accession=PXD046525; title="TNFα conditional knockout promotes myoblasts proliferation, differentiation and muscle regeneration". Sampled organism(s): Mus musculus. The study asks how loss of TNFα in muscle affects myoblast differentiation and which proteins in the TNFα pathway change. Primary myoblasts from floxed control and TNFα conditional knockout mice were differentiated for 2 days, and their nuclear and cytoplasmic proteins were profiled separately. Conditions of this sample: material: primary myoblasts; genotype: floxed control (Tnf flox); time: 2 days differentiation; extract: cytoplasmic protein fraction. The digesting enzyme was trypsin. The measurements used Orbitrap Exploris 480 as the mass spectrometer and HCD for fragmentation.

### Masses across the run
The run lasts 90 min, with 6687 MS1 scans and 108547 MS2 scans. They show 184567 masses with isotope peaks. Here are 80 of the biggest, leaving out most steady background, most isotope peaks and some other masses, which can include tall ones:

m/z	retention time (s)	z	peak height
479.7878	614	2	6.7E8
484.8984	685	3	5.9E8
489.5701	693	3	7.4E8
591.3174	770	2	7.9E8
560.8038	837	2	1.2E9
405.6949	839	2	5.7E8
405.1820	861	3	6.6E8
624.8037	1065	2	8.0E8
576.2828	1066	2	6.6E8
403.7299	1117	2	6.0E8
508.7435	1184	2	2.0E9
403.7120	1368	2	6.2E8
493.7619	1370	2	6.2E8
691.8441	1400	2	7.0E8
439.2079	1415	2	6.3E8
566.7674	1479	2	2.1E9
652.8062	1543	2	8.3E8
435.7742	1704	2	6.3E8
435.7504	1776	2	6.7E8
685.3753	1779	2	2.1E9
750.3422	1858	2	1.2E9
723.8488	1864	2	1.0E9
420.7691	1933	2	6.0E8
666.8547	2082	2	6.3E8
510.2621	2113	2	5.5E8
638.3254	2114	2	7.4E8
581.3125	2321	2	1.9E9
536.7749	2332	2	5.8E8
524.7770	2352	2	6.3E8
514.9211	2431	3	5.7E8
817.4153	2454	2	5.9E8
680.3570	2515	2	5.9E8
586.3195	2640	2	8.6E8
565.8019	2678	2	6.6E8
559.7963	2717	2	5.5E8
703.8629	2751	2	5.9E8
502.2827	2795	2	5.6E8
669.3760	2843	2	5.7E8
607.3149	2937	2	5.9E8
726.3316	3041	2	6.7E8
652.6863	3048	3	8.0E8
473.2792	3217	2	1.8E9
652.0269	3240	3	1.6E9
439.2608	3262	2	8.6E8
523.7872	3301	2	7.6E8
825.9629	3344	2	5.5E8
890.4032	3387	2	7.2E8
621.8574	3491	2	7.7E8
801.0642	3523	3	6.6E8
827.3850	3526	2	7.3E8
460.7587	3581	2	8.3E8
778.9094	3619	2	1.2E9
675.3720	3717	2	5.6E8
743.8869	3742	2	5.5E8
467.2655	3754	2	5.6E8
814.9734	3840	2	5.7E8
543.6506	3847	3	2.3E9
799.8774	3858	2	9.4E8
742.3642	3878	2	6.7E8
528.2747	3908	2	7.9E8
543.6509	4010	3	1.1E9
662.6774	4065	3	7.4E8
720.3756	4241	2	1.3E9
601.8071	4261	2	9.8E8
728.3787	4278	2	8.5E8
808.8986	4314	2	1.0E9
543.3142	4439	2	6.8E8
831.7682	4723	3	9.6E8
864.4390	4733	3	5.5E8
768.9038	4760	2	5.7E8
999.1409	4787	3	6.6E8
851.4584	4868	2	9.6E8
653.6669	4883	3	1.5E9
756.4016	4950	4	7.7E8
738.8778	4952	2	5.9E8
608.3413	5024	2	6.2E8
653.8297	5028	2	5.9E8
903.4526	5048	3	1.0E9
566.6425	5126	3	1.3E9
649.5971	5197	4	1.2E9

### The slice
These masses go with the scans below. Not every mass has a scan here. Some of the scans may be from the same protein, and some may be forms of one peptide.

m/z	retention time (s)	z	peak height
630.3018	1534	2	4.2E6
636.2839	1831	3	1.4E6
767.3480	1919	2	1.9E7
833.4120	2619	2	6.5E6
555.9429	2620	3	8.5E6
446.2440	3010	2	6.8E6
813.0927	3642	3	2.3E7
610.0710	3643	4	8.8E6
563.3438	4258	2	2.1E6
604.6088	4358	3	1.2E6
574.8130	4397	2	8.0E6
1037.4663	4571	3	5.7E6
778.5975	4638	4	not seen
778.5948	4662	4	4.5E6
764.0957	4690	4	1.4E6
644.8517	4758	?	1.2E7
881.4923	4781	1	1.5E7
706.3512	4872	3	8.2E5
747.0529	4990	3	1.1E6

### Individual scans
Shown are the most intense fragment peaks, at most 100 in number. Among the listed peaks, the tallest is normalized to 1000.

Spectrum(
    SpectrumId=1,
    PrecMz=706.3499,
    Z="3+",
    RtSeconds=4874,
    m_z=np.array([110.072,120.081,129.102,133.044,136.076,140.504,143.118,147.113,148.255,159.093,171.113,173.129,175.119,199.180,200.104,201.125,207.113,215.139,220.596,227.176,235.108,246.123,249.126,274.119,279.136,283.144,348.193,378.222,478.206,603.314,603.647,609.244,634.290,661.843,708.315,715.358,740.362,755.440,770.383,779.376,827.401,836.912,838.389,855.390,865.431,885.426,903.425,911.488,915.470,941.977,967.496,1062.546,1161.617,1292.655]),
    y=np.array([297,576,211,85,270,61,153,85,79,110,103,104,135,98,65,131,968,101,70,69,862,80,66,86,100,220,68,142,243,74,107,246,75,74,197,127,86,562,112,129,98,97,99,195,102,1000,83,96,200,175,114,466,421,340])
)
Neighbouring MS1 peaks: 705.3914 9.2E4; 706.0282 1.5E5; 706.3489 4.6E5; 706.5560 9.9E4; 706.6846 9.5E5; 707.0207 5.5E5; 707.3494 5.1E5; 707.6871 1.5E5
Peaks accounted for:
175.12 y1
755.44 y6
378.22 y6^2
915.47 y7
1062.55 y8
1161.62 y9
1292.66 y10
715.36 y11^2
779.38 y12^2
836.91 y13^2
885.43 y14^2
941.98 y15^2
235.11 b2
348.19 b3
770.38 y12-H2O^2
207.11 a2
199.18 internal LL-CO
227.18 internal LL
478.21 internal PDQH
609.24 internal PDQHM
708.32 internal PDQHMV
110.07 imm H
120.08 imm F
133.04 imm C(cam)
Best match: SFIPDQHMVFC[Carbamidomethyl]PEQLLR
Match probability: 0.99
Competing matches: none
From: Autophagy-related protein 9A (Atg9a, Q68FE2)

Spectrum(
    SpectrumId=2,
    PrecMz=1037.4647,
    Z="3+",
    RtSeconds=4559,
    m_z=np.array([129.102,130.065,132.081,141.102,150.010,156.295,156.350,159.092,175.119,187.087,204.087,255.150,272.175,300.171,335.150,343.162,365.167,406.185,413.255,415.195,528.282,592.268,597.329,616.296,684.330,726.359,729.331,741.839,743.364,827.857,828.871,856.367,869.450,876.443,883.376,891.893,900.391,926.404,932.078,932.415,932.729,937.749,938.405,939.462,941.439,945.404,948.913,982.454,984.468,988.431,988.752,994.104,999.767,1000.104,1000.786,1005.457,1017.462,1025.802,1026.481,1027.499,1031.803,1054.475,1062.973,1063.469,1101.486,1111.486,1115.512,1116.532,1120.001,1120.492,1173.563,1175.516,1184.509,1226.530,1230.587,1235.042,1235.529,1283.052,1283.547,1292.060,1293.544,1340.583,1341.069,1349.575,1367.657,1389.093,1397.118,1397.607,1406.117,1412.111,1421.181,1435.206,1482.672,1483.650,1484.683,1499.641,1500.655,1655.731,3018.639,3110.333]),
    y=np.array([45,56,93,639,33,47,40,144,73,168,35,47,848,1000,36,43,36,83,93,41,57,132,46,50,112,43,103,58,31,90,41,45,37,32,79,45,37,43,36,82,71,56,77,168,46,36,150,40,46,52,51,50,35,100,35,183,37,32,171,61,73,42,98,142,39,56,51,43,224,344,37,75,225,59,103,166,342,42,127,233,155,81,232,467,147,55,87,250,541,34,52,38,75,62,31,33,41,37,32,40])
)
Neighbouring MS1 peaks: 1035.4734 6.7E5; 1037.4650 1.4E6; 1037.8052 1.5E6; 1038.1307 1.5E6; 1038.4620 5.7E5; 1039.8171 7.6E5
Peaks accounted for:
175.12 y1
335.15 y2
406.19 y3
592.27 y4
729.33 y5
365.17 y5^2
939.46 y7
1173.56 y9
1230.59 y10
1367.66 y11
684.33 y11^2
1482.67 y12
741.84 y12^2
827.86 y14^2
891.89 y15^2
948.91 y16^2
1005.46 y17^2
1062.97 y18^2
1120.00 y19^2
1184.51 y20^2
1235.04 y21^2
1292.06 y22^2
1349.58 y23^2
1406.12 y24^2
937.75 y24^3
999.77 y25^3
300.17 b2
413.26 b3
528.28 b4
743.36 b6
1101.49 b9
883.38 y15-NH3^2
1111.49 y19-NH3^2
1175.52 y20-H2O^2
1226.53 y21-NH3^2
1283.05 y22-H2O^2
1283.55 y22-NH3^2
1340.58 y23-H2O^2
1341.07 y23-NH3^2
1397.12 y24-H2O^2
1397.61 y24-NH3^2
272.18 a2
1031.80 p-NH3^3
343.16 internal LDN
415.20 internal WLD
159.09 imm W
1000.10 y25^3 13C
1063.47 y18^2 13C
Best match: LWLDNTENDLNQGDDHGFSPLHWAC[Carbamidomethyl]R
Match probability: 0.99
Competing matches: none
From: Scaffold protein ILK (Ilk, O55222)

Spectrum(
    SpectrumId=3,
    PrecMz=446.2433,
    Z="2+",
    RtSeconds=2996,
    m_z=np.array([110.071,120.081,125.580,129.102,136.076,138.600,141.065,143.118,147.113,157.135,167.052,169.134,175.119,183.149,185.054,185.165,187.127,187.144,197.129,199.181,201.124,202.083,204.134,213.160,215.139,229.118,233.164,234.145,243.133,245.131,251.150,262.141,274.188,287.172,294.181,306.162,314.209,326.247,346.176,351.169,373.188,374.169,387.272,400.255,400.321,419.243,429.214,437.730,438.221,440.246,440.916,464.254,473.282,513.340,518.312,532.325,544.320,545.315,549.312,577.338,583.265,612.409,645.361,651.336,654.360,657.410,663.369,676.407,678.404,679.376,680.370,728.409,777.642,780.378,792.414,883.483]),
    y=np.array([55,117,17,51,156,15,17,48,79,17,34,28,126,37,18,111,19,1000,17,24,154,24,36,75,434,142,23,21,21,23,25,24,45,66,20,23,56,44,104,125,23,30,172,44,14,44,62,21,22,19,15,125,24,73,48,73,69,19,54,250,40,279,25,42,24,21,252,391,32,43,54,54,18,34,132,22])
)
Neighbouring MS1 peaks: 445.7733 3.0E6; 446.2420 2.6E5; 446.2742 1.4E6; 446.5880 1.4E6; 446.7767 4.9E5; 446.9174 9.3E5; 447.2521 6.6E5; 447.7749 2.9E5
Peaks accounted for:
175.12 y1
306.16 y2
419.24 y3
532.33 y4
663.37 y5
792.41 y6
229.12 b2
201.12 a2
437.73 p-NH3^2
Best match: VEMLIMR
Match probability: 0.99
Competing matches: none
From: Scaffold protein ILK (Ilk, O55222)

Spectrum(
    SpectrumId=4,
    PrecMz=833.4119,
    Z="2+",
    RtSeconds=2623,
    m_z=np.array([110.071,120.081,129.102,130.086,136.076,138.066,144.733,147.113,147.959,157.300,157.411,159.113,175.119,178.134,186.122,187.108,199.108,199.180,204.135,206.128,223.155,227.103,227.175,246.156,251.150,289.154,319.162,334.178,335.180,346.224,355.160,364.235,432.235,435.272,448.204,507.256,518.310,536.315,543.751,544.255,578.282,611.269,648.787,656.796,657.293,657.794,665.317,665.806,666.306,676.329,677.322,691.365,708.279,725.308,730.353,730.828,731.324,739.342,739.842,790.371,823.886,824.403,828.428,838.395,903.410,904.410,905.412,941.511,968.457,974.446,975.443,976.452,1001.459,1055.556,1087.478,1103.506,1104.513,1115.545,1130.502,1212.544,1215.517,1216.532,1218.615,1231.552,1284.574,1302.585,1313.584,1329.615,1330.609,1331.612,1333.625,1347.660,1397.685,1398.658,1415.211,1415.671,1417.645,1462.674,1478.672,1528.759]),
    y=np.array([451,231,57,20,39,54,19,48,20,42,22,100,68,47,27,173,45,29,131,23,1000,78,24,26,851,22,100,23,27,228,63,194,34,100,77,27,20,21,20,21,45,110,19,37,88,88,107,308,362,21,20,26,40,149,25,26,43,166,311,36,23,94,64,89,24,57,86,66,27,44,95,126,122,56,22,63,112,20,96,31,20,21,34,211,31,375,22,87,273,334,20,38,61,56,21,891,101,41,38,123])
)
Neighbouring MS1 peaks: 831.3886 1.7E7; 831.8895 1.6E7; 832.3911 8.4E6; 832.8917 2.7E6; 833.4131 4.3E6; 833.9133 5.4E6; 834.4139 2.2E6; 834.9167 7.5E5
Peaks accounted for:
147.11 y1
204.14 y2
319.16 y3
448.20 y4
611.27 y5
725.31 y6
838.40 y7
1001.46 y8
1130.50 y9
1231.55 y10
1302.59 y11
1415.67 y12
1528.76 y13
251.15 b2
364.24 b3
435.27 b4
536.32 b5
828.43 b7
941.51 b8
1055.56 b9
1218.62 b10
1347.66 b11
129.10 y1-H2O
130.09 y1-NH3
186.12 y2-H2O
187.11 y2-NH3
708.28 y6-NH3
1284.57 y11-H2O
346.22 b3-H2O
518.31 b5-H2O
223.16 a2
824.40 p-H2O^2
199.18 internal II-CO
227.18 internal II
110.07 imm H
136.08 imm Y
Best match: HIIATEYLNYEDGK
Match probability: 0.99
Competing matches: none
From: Methionine--tRNA ligase, cytoplasmic (Mars1, Q68FL6)

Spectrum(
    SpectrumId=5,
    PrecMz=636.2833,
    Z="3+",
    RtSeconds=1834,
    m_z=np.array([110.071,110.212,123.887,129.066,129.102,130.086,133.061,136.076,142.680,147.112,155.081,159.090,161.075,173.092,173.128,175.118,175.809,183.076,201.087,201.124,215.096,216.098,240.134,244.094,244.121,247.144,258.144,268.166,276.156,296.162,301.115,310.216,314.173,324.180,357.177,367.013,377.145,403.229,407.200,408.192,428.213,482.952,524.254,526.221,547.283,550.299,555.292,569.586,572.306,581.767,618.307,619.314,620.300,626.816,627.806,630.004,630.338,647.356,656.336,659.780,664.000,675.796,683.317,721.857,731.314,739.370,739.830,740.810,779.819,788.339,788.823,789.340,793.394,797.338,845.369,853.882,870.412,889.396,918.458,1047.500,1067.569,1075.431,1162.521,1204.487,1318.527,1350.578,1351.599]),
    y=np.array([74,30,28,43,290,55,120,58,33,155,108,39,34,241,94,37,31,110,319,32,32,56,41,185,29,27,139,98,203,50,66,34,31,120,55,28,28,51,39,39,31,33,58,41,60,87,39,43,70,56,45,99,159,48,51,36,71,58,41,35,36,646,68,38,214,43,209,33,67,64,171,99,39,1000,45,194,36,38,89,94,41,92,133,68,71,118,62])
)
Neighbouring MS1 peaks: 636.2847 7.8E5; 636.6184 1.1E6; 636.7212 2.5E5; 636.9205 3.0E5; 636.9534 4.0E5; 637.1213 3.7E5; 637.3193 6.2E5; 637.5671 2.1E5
Peaks accounted for:
147.11 y1
276.16 y2
547.28 y4
918.46 y7
1047.50 y8
524.25 y8^2
1162.52 y9
581.77 y9^2
1350.58 y11
675.80 y11^2
739.83 y12^2
797.34 y13^2
853.88 y14^2
889.40 y15^2
201.09 b2
314.17 b3
129.10 y1-H2O
130.09 y1-NH3
258.14 y2-H2O
731.31 y12-NH3^2
788.34 y13-H2O^2
788.82 y13-NH3^2
845.37 y14-NH3^2
183.08 b2-H2O
296.16 b3-H2O
173.09 a2
216.10 internal N[Deamidated]Q-CO
244.09 internal N[Deamidated]Q
301.12 internal N[Deamidated]QG
357.18 internal IN[Deamidated]Q
428.21 internal AIN[Deamidated]Q
Best match: EAIN[Deamidated]QGMDEELERDEK
Match probability: 0.98
Competing matches: none
From: Pyruvate dehydrogenase E1 component subunit beta, mitochondrial (Pdhb, Q9D051)

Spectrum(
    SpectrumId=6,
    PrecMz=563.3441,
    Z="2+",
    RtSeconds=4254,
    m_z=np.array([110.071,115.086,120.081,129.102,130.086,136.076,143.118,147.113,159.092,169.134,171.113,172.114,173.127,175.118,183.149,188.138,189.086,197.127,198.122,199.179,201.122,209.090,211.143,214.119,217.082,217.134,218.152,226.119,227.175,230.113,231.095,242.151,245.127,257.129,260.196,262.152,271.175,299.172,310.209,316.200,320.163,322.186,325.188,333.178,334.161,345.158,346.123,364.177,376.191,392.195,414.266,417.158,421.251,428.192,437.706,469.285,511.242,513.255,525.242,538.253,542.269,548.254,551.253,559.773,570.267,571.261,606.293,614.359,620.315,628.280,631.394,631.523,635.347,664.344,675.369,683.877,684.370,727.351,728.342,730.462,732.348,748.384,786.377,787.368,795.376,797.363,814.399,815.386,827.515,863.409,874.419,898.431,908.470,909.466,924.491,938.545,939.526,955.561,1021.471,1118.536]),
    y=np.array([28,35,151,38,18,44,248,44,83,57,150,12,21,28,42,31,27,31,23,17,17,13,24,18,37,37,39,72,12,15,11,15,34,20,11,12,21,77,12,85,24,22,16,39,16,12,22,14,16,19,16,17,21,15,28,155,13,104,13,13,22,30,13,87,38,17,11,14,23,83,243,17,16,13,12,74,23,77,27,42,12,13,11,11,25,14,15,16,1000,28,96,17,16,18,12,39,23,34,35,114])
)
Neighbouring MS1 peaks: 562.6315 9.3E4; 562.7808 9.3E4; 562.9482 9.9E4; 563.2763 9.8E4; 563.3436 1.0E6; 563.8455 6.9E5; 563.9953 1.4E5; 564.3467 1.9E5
Peaks accounted for:
175.12 y1
322.19 y2
421.25 y3
631.39 y5
316.20 y5^2
730.46 y6
827.52 y7
414.27 y7^2
171.11 b2
299.17 b3
938.55 y8-NH3
143.12 a2
271.18 a3
169.13 internal PV-CO
183.15 internal PI-CO
197.13 internal PV
198.12 internal QP-CO
211.14 internal PI
226.12 internal QP
242.15 internal LQ
325.19 internal QPV
120.08 imm F
172.11 b2 13C
Best match: GLQPVPIVFR
Match probability: 0.99
Competing matches: none
From: Pyruvate dehydrogenase E1 component subunit beta, mitochondrial (Pdhb, Q9D051)

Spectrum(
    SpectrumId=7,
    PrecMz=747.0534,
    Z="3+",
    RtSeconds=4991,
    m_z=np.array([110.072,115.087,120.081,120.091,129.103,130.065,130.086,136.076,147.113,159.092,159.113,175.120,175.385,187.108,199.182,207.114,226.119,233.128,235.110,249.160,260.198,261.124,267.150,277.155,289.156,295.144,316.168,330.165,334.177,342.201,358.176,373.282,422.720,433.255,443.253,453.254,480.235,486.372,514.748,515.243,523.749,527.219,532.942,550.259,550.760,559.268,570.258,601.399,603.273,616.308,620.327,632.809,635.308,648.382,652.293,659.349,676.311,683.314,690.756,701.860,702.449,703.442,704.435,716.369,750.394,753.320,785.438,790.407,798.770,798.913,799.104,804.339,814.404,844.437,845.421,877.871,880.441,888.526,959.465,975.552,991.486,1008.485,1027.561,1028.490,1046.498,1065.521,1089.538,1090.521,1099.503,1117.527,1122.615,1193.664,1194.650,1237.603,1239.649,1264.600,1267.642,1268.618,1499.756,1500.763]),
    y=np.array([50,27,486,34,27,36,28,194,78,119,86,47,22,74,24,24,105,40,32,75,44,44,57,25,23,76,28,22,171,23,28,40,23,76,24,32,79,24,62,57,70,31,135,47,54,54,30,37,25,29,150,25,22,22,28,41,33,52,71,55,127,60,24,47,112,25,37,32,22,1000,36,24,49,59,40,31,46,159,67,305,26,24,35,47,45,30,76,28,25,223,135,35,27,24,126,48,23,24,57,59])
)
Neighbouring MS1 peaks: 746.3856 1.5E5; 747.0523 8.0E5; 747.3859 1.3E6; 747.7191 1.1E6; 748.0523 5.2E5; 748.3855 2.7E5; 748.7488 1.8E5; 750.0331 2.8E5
Peaks accounted for:
147.11 y1
260.20 y2
373.28 y3
486.37 y4
601.40 y5
702.45 y6
888.53 y7
975.55 y8
1122.62 y9
1193.66 y10
277.16 b2
433.26 b3
659.35 b5
716.37 b6
844.44 b7
422.72 b7^2
959.47 b8
480.24 b8^2
1046.50 b9
523.75 b9^2
1117.53 b10
559.27 b10^2
1264.60 b11
632.81 b11^2
676.31 b12^2
129.10 y1-H2O
130.09 y1-NH3
1028.49 b9-H2O
514.75 b9-H2O^2
515.24 b9-NH3^2
1099.50 b10-H2O
550.26 b10-H2O^2
550.76 b10-NH3^2
249.16 a2
1089.54 a10
207.11 internal FS-CO
235.11 internal FS
330.17 internal TDL
342.20 internal DLL
443.25 internal TDLL
120.08 imm F
136.08 imm Y
159.09 imm W
Best match: YIRPEGQDSAFSWTDLLIK
Match probability: 0.99
Competing matches: none
From: Methionine--tRNA ligase, cytoplasmic (Mars1, Q68FL6)

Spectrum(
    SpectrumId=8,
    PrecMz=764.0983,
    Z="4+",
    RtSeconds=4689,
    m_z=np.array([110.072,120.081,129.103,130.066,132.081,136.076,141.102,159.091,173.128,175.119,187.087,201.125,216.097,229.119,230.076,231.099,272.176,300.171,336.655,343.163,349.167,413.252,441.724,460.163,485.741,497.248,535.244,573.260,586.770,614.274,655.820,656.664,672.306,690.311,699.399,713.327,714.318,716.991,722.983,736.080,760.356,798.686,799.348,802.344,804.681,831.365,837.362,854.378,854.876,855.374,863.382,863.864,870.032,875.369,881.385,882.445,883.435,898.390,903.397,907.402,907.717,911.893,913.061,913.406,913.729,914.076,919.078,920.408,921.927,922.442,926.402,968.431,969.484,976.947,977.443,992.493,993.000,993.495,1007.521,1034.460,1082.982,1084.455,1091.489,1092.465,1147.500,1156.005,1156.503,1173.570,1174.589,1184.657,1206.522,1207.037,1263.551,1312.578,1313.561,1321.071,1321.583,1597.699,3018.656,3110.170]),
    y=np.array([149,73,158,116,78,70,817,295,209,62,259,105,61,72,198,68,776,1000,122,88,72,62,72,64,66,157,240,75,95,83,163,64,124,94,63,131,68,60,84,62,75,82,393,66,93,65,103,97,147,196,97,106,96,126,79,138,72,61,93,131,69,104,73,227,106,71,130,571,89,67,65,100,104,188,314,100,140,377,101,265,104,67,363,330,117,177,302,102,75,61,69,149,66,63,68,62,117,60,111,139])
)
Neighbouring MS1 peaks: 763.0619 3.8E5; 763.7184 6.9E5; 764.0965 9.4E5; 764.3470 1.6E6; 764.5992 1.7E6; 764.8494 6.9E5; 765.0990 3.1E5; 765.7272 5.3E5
Against scan 2, this peptide measures about 57.01 Da lighter. Shared peaks include that scan's b2, b3 and y1. Moved by the same mass, divided by the ion's charge: scan 2's y3 to 349.17, y5 to 672.31, y5^2 to 336.66, y7 to 882.45, y10 to 1173.57.
Peaks accounted for:
175.12 y1
349.17 y3
535.24 y4
672.31 y5
336.66 y5^2
882.45 y7
441.72 y7^2
969.48 y8
1173.57 y10
655.82 y11^2
713.33 y12^2
1597.70 y14
799.35 y14^2
863.38 y15^2
920.41 y16^2
976.95 y17^2
1034.46 y18^2
1091.49 y19^2
1156.01 y20^2
1206.52 y21^2
804.68 y21^3
1263.55 y22^2
1321.07 y23^2
300.17 b2
413.25 b3
854.38 y15-H2O^2
854.88 y15-NH3^2
911.89 y16-NH3^2
1082.98 y19-NH3^2
1147.50 y20-NH3^2
855.37 b7-NH3
968.43 b8-H2O
1084.46 b9-NH3
272.18 a2
201.13 internal LD-CO
216.10 internal NT
229.12 internal LD
230.08 internal DN
231.10 internal TE
343.16 internal LDN
110.07 imm H
120.08 imm F
159.09 imm W
977.44 y17^2 13C
1156.50 y20^2 13C
1321.58 y23^2 13C
Best match: LWLDNTENDLNQGDDHGFSPLHWACR
Match probability: 0.99
Competing matches: none
From: Scaffold protein ILK (Ilk, O55222)

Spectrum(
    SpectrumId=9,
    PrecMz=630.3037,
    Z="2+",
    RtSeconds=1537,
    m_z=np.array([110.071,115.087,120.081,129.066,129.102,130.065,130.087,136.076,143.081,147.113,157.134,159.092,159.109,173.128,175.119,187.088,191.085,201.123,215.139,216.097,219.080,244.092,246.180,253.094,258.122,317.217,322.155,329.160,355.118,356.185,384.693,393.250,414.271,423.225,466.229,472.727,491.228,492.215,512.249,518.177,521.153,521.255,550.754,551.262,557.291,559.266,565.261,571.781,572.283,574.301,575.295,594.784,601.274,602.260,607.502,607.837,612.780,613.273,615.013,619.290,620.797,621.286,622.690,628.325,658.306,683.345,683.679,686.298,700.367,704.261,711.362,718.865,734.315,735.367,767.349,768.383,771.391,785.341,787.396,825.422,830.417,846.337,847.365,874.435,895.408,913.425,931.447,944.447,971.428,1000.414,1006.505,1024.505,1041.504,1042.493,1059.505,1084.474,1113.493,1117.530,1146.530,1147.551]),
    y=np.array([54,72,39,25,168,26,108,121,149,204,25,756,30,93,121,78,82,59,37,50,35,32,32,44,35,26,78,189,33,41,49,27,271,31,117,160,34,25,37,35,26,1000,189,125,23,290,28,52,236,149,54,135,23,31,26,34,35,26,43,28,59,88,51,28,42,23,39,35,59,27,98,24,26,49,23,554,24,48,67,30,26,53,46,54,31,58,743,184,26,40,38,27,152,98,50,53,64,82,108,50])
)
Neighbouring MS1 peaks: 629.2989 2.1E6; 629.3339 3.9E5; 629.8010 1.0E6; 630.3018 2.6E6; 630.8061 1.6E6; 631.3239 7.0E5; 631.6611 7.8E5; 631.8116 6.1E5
Peaks accounted for:
147.11 y1
317.22 y3
414.27 y4
574.30 y5
711.36 y6
356.19 y6^2
768.38 y7
384.69 y7^2
931.45 y8
466.23 y8^2
1117.53 y9
559.27 y9^2
594.78 y10^2
143.08 b2
329.16 b3
686.30 b6
846.34 b7
1000.41 b9
1113.49 b10
129.10 y1-H2O
130.09 y1-NH3
550.75 y9-NH3^2
115.09 a2
658.31 a6
258.12 internal AW
355.12 internal GHC[Carbamidomethyl]
110.07 imm H
136.08 imm Y
159.09 imm W
Best match: AAWYGHC[Carbamidomethyl]PGLK
Match probability: 0.99
Competing matches: none
From: Pyruvate dehydrogenase E1 component subunit beta, mitochondrial (Pdhb, Q9D051)

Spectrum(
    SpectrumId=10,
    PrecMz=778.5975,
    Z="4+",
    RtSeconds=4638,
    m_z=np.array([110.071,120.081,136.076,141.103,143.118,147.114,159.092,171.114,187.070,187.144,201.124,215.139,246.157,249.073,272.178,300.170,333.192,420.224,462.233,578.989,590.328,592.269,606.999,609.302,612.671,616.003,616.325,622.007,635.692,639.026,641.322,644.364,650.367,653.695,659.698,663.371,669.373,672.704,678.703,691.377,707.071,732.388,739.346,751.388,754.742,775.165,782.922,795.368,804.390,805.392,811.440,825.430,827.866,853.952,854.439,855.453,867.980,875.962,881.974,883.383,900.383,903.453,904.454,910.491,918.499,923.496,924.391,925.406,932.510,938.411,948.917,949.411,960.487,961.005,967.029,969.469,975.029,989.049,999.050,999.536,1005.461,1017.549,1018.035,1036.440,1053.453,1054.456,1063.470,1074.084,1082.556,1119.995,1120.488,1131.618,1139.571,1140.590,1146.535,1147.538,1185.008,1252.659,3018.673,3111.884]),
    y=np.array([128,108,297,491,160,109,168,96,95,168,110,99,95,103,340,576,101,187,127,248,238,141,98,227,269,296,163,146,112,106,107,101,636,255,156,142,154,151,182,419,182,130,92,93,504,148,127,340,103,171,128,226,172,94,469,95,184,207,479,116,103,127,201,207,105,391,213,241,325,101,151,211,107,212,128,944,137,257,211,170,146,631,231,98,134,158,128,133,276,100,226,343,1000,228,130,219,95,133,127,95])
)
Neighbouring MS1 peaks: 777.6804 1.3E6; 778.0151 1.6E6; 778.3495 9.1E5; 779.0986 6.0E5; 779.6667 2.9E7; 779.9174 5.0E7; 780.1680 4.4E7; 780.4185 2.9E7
Peaks accounted for:
592.27 y4
827.87 y14^2
948.92 y16^2
1005.46 y17^2
1120.49 y19^2
1185.01 y20^2
900.38 y23^3
300.17 b2
883.38 y15-NH3^2
1054.46 y18-NH3^2
272.18 a2
110.07 imm H
120.08 imm F
159.09 imm W
949.41 y16^2 13C
Best match: LWLDNTEN[Deamidated]DLNQGDDHGFSPLHWAC[Carbamidomethyl]R
Match probability: 0.40
Competing matches: LWLDNTENDLN[Deamidated]QGDDHGFSPLHWAC[Carbamidomethyl]R (prob. 0.35); LWLDN[Deamidated]TENDLNQGDDHGFSPLHWAC[Carbamidomethyl]R (prob. 0.05)
From: Scaffold protein ILK (Ilk, O55222), if the peptide is right

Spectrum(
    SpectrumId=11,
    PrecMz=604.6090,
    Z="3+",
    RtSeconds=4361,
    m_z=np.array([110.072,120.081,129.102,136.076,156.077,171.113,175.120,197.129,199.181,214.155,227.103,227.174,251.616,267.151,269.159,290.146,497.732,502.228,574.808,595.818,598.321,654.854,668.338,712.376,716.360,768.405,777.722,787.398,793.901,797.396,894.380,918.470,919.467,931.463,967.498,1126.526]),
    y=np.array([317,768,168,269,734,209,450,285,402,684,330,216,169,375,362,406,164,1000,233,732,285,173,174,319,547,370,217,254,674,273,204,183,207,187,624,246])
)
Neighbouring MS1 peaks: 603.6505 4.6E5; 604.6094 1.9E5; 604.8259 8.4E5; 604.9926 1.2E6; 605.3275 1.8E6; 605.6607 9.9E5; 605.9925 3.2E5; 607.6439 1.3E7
Peaks accounted for:
175.12 y1
290.15 y2
502.23 y4
251.62 y4^2
716.36 y6
787.40 y7
894.38 b8
1126.53 y10-H2O
267.15 a2
120.08 imm F
Best match: FFGGC[Carbamidomethyl]VPEMALTPDDR
Match probability: 0.90
Competing matches: none
From: Methionine--tRNA ligase, cytoplasmic (Mars1, Q68FL6)

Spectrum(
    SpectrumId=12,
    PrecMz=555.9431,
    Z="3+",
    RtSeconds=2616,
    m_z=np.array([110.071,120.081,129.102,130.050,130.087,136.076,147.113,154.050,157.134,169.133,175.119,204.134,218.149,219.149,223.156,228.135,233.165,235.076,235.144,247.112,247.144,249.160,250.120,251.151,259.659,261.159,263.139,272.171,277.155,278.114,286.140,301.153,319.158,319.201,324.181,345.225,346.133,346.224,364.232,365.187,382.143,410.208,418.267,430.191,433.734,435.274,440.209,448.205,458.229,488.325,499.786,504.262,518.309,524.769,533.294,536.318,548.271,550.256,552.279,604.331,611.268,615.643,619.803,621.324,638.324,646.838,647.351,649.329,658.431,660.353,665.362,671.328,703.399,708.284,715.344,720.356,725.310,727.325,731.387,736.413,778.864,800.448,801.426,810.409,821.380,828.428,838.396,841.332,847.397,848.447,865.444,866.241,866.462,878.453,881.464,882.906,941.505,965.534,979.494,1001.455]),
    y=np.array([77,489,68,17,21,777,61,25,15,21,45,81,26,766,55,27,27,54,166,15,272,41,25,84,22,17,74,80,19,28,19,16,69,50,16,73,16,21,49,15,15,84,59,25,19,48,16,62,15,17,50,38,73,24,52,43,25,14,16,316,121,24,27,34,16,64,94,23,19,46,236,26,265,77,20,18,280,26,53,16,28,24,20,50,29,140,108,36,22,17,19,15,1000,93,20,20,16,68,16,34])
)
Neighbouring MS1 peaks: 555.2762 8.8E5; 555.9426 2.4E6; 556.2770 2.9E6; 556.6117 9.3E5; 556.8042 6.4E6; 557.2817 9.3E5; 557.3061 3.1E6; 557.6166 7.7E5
Same neutral mass as scan 4, in a different charge state and at about the same time. Shared peaks include that scan's y1, y2, y3, y4, y5, y6, y7 and y8.
Peaks accounted for:
147.11 y1
204.13 y2
319.16 y3
448.21 y4
611.27 y5
725.31 y6
838.40 y7
1001.46 y8
251.15 b2
364.23 b3
435.27 b4
536.32 b5
665.36 b6
828.43 b7
941.51 b8
129.10 y1-H2O
130.09 y1-NH3
301.15 y3-H2O
430.19 y4-H2O
708.28 y6-NH3
346.22 b3-H2O
518.31 b5-H2O
259.66 b5-H2O^2
647.35 b6-H2O
324.18 b6-H2O^2
810.41 b7-H2O
223.16 a2
110.07 imm H
136.08 imm Y
Best match: HIIATEYLNYEDGK
Match probability: 0.99
Competing matches: none
From: Methionine--tRNA ligase, cytoplasmic (Mars1, Q68FL6)
Probably mixed in: FVYVADVTAK, 2+, precursor 556.80. Ions: y2 218.15, b2 247.14, b3 410.21, y4 418.27, y5 533.29, y6 604.33, y7 703.40, y8 866.46, y9 965.53

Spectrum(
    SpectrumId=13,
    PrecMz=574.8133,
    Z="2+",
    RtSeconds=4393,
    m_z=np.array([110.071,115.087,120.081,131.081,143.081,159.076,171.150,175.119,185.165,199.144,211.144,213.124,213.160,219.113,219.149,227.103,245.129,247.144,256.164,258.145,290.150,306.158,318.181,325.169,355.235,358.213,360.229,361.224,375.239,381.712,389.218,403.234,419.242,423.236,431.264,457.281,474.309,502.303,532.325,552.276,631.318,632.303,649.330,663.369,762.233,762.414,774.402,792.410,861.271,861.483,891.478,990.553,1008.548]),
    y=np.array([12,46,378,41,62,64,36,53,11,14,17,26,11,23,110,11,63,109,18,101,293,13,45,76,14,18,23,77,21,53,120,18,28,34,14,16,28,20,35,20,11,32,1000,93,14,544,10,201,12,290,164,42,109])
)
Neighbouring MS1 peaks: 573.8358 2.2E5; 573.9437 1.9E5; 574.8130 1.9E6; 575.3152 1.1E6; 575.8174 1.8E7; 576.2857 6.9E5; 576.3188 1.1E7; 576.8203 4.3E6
Compared with scan 3, this peptide measures about 257.14 Da heavier. Recurring here: scan 3's y1, y2, y3, y4, y5 and y6.
Peaks accounted for:
175.12 y1
306.16 y2
419.24 y3
532.33 y4
663.37 y5
792.41 y6
891.48 y7
990.55 y8
159.08 b2
258.15 b3
774.40 y6-H2O
131.08 a2
Best match: SAVVEMLIMR
Match probability: 0.99
Competing matches: none
From: Scaffold protein ILK (Ilk, O55222)

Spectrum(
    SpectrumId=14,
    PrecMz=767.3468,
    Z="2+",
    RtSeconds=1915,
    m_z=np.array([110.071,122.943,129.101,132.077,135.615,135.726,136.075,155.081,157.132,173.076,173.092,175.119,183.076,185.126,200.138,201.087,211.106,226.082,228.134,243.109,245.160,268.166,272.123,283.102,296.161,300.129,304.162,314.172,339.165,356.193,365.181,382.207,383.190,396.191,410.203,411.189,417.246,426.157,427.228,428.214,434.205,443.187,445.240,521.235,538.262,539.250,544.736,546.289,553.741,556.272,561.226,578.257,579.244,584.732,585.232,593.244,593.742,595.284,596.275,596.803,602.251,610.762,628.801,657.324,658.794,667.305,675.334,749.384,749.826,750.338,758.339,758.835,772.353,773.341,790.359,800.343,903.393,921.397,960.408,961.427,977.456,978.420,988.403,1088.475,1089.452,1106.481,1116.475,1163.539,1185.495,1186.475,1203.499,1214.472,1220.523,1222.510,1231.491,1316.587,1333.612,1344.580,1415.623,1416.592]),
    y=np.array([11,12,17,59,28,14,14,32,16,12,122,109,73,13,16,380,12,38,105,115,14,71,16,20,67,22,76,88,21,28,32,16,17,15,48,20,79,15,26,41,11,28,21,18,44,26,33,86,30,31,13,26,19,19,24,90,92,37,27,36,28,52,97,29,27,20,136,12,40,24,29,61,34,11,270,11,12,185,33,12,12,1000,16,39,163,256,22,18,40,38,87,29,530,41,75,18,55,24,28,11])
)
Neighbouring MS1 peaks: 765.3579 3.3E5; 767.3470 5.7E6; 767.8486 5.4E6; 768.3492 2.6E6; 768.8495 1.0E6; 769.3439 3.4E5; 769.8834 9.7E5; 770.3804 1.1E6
Against scan 5, this peptide measures about 373.15 Da lighter. Shared peaks include that scan's b2 and b3. Moved by the same mass, divided by the ion's charge: scan 5's y13^2 to 610.76 (y10^2 here), y14^2 to 667.31 (y11^2 here).
Peaks accounted for:
175.12 y1
304.16 y2
417.25 y3
546.29 y4
675.33 y5
790.36 y6
921.40 y7
978.42 y8
1106.48 y9
553.74 y9^2
1220.52 y10
610.76 y10^2
1333.61 y11
667.31 y11^2
201.09 b2
314.17 b3
428.21 b4
556.27 b5
988.40 b9
657.32 y5-H2O
772.35 y6-H2O
903.39 y7-H2O
960.41 y8-H2O
1088.48 y9-H2O
1089.45 y9-NH3
544.74 y9-H2O^2
1203.50 y10-NH3
602.25 y10-NH3^2
1316.59 y11-NH3
658.79 y11-NH3^2
183.08 b2-H2O
296.16 b3-H2O
410.20 b4-H2O
411.19 b4-NH3
538.26 b5-H2O
539.25 b5-NH3
595.28 b6-H2O
173.09 a2
758.34 p-H2O^2
758.84 p-NH3^2
200.14 internal IN-CO
228.13 internal IN
243.11 internal NQ
300.13 internal NQG
356.19 internal INQ
427.23 internal AINQ
Best match: EAINQGMDEELER
Match probability: 0.99
Competing matches: none
From: Pyruvate dehydrogenase E1 component subunit beta, mitochondrial (Pdhb, Q9D051)

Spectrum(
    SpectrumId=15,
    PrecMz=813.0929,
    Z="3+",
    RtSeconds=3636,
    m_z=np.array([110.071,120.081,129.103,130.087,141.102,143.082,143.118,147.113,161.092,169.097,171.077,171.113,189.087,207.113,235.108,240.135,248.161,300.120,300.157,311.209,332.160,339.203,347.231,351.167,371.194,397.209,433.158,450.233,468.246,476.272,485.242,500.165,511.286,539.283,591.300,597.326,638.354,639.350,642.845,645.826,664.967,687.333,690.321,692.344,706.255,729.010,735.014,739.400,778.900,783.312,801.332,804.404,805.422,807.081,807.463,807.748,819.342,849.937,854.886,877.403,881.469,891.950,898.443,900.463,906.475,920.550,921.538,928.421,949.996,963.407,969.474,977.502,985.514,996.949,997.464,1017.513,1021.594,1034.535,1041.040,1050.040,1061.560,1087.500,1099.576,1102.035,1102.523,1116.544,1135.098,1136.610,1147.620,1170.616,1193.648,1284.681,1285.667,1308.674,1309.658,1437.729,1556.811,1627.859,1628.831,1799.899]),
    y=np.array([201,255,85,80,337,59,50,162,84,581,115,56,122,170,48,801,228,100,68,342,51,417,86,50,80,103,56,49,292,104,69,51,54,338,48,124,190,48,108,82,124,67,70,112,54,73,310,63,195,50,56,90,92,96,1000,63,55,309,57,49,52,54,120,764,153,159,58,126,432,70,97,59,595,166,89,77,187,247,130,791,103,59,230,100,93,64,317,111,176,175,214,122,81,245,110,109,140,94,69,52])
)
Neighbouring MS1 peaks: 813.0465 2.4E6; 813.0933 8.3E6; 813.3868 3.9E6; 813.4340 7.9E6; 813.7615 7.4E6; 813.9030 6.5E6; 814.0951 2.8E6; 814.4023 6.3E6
Peaks accounted for:
147.11 y1
248.16 y2
347.23 y3
476.27 y4
591.30 y5
692.34 y6
906.48 y8
1034.54 y9
1147.62 y10
1284.68 y11
642.85 y11^2
778.90 y14^2
849.94 y16^2
1799.90 y17
900.46 y17^2
950.00 y18^2
985.51 y19^2
1050.04 y20^2
1099.58 y21^2
1135.10 y22^2
1170.62 y23^2
169.10 b2
240.14 b3
339.20 b4
468.25 b5
539.28 b6
638.35 b7
739.40 b8
881.47 b10
645.83 b14^2
129.10 y1-H2O
130.09 y1-NH3
1017.51 y9-NH3
891.95 y17-NH3^2
1041.04 y20-H2O^2
450.23 b5-H2O
141.10 a2
311.21 a4
511.29 a6
807.08 p-H2O^3
143.08 internal AA
143.12 internal AV-CO
171.11 internal AV
300.16 internal AVE
371.19 internal AAVE
110.07 imm H
Best match: PAAVEAVTAAGSQHIQTLTDEVTK
Match probability: 0.99
Competing matches: none
From: Methionine--tRNA ligase, cytoplasmic (Mars1, Q68FL6)

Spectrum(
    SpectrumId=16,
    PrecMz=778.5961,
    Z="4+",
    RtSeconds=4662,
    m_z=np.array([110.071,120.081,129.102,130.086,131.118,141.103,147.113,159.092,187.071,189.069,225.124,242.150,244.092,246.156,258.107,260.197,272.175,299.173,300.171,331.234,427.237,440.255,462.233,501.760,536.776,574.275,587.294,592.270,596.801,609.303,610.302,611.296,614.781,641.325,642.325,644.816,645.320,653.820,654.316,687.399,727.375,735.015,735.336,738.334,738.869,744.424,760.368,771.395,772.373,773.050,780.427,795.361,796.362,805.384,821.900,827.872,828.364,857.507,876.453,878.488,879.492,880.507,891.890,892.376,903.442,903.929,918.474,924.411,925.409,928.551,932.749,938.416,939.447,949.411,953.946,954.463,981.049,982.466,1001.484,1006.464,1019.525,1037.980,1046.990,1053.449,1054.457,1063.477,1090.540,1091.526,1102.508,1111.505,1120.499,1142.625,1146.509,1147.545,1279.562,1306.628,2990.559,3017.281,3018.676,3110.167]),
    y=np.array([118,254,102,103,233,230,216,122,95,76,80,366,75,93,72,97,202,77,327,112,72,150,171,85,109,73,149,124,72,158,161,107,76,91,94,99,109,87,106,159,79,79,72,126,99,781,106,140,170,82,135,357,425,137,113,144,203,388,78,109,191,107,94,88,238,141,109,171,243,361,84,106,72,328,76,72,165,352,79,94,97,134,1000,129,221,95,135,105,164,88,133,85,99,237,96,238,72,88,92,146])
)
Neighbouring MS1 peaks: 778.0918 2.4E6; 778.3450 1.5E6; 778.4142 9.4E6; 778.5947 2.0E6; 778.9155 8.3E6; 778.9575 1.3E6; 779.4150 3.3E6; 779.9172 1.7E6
Against scan 2, this peptide measures about 0.98 Da heavier. The peaks in common include scan 2's b2, y4, y7, y14^2 and y15^2. Moved by the same mass, divided by the ion's charge: that scan's y16^2 to 949.41, y18^2 to 1063.48, y19^2 to 1120.50.
Peaks accounted for:
592.27 y4
939.45 y7
587.29 y9^2
827.87 y14^2
891.89 y15^2
949.41 y16^2
1063.48 y18^2
1120.50 y19^2
300.17 b2
642.33 b5
1054.46 y18-H2O^2
1111.51 y19-H2O^2
272.18 a2
110.07 imm H
120.08 imm F
159.09 imm W
Best match: LWLDNTENDLN[Deamidated]QGDDHGFSPLHWAC[Carbamidomethyl]R
Match probability: 0.80
Competing matches: none
From: Scaffold protein ILK (Ilk, O55222), if the peptide is right

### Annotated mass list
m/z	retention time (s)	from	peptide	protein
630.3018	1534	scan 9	AAWYGHC[Carbamidomethyl]PGLK	Pdhb
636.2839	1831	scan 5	EAIN[Deamidated]QGMDEELERDEK	Pdhb
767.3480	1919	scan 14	EAINQGMDEELER	Pdhb
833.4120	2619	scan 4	HIIATEYLNYEDGK	Mars1
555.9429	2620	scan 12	HIIATEYLNYEDGK	Mars1
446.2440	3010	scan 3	VEMLIMR	Ilk
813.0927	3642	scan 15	PAAVEAVTAAGSQHIQTLTDEVTK	Mars1
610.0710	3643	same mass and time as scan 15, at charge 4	PAAVEAVTAAGSQHIQTLTDEVTK	Mars1
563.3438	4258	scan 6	GLQPVPIVFR	Pdhb
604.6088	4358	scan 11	FFGGC[Carbamidomethyl]VPEMALTPDDR	Mars1
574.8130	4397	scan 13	SAVVEMLIMR	Ilk
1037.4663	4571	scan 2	LWLDNTENDLNQGDDHGFSPLHWAC[Carbamidomethyl]R	Ilk
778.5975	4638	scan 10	LWLDNTEN[Deamidated]DLNQGDDHGFSPLHWAC[Carbamidomethyl]R (only a guess)	Ilk, if the peptide is right
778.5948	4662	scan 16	LWLDNTENDLN[Deamidated]QGDDHGFSPLHWAC[Carbamidomethyl]R (uncertain)	Ilk, if the peptide is right
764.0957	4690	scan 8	LWLDNTENDLNQGDDHGFSPLHWACR	Ilk
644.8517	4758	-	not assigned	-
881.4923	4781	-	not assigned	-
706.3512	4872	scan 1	SFIPDQHMVFC[Carbamidomethyl]PEQLLR	Atg9a
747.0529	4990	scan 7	YIRPEGQDSAFSWTDLLIK	Mars1

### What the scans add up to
- Scans 2, 3, 8 and 13: 3 peptides of Scaffold protein ILK (Ilk, O55222). These scans cover residues 18-43 and 47-56 of its 452 residues. Scans 10 and 16 may belong here too.
- Scans 4, 7, 11, 12 and 15: 4 peptides of Methionine--tRNA ligase, cytoplasmic (Mars1, Q68FL6). These scans cover residues 582-595, 625-643, 666-681 and 830-853 of its 902 residues.
- Scans 5, 6, 9 and 14: 4 peptides of Pyruvate dehydrogenase E1 component subunit beta, mitochondrial (Pdhb, Q9D051). These scans cover residues 37-52, 136-145 and 163-173 of its 359 residues.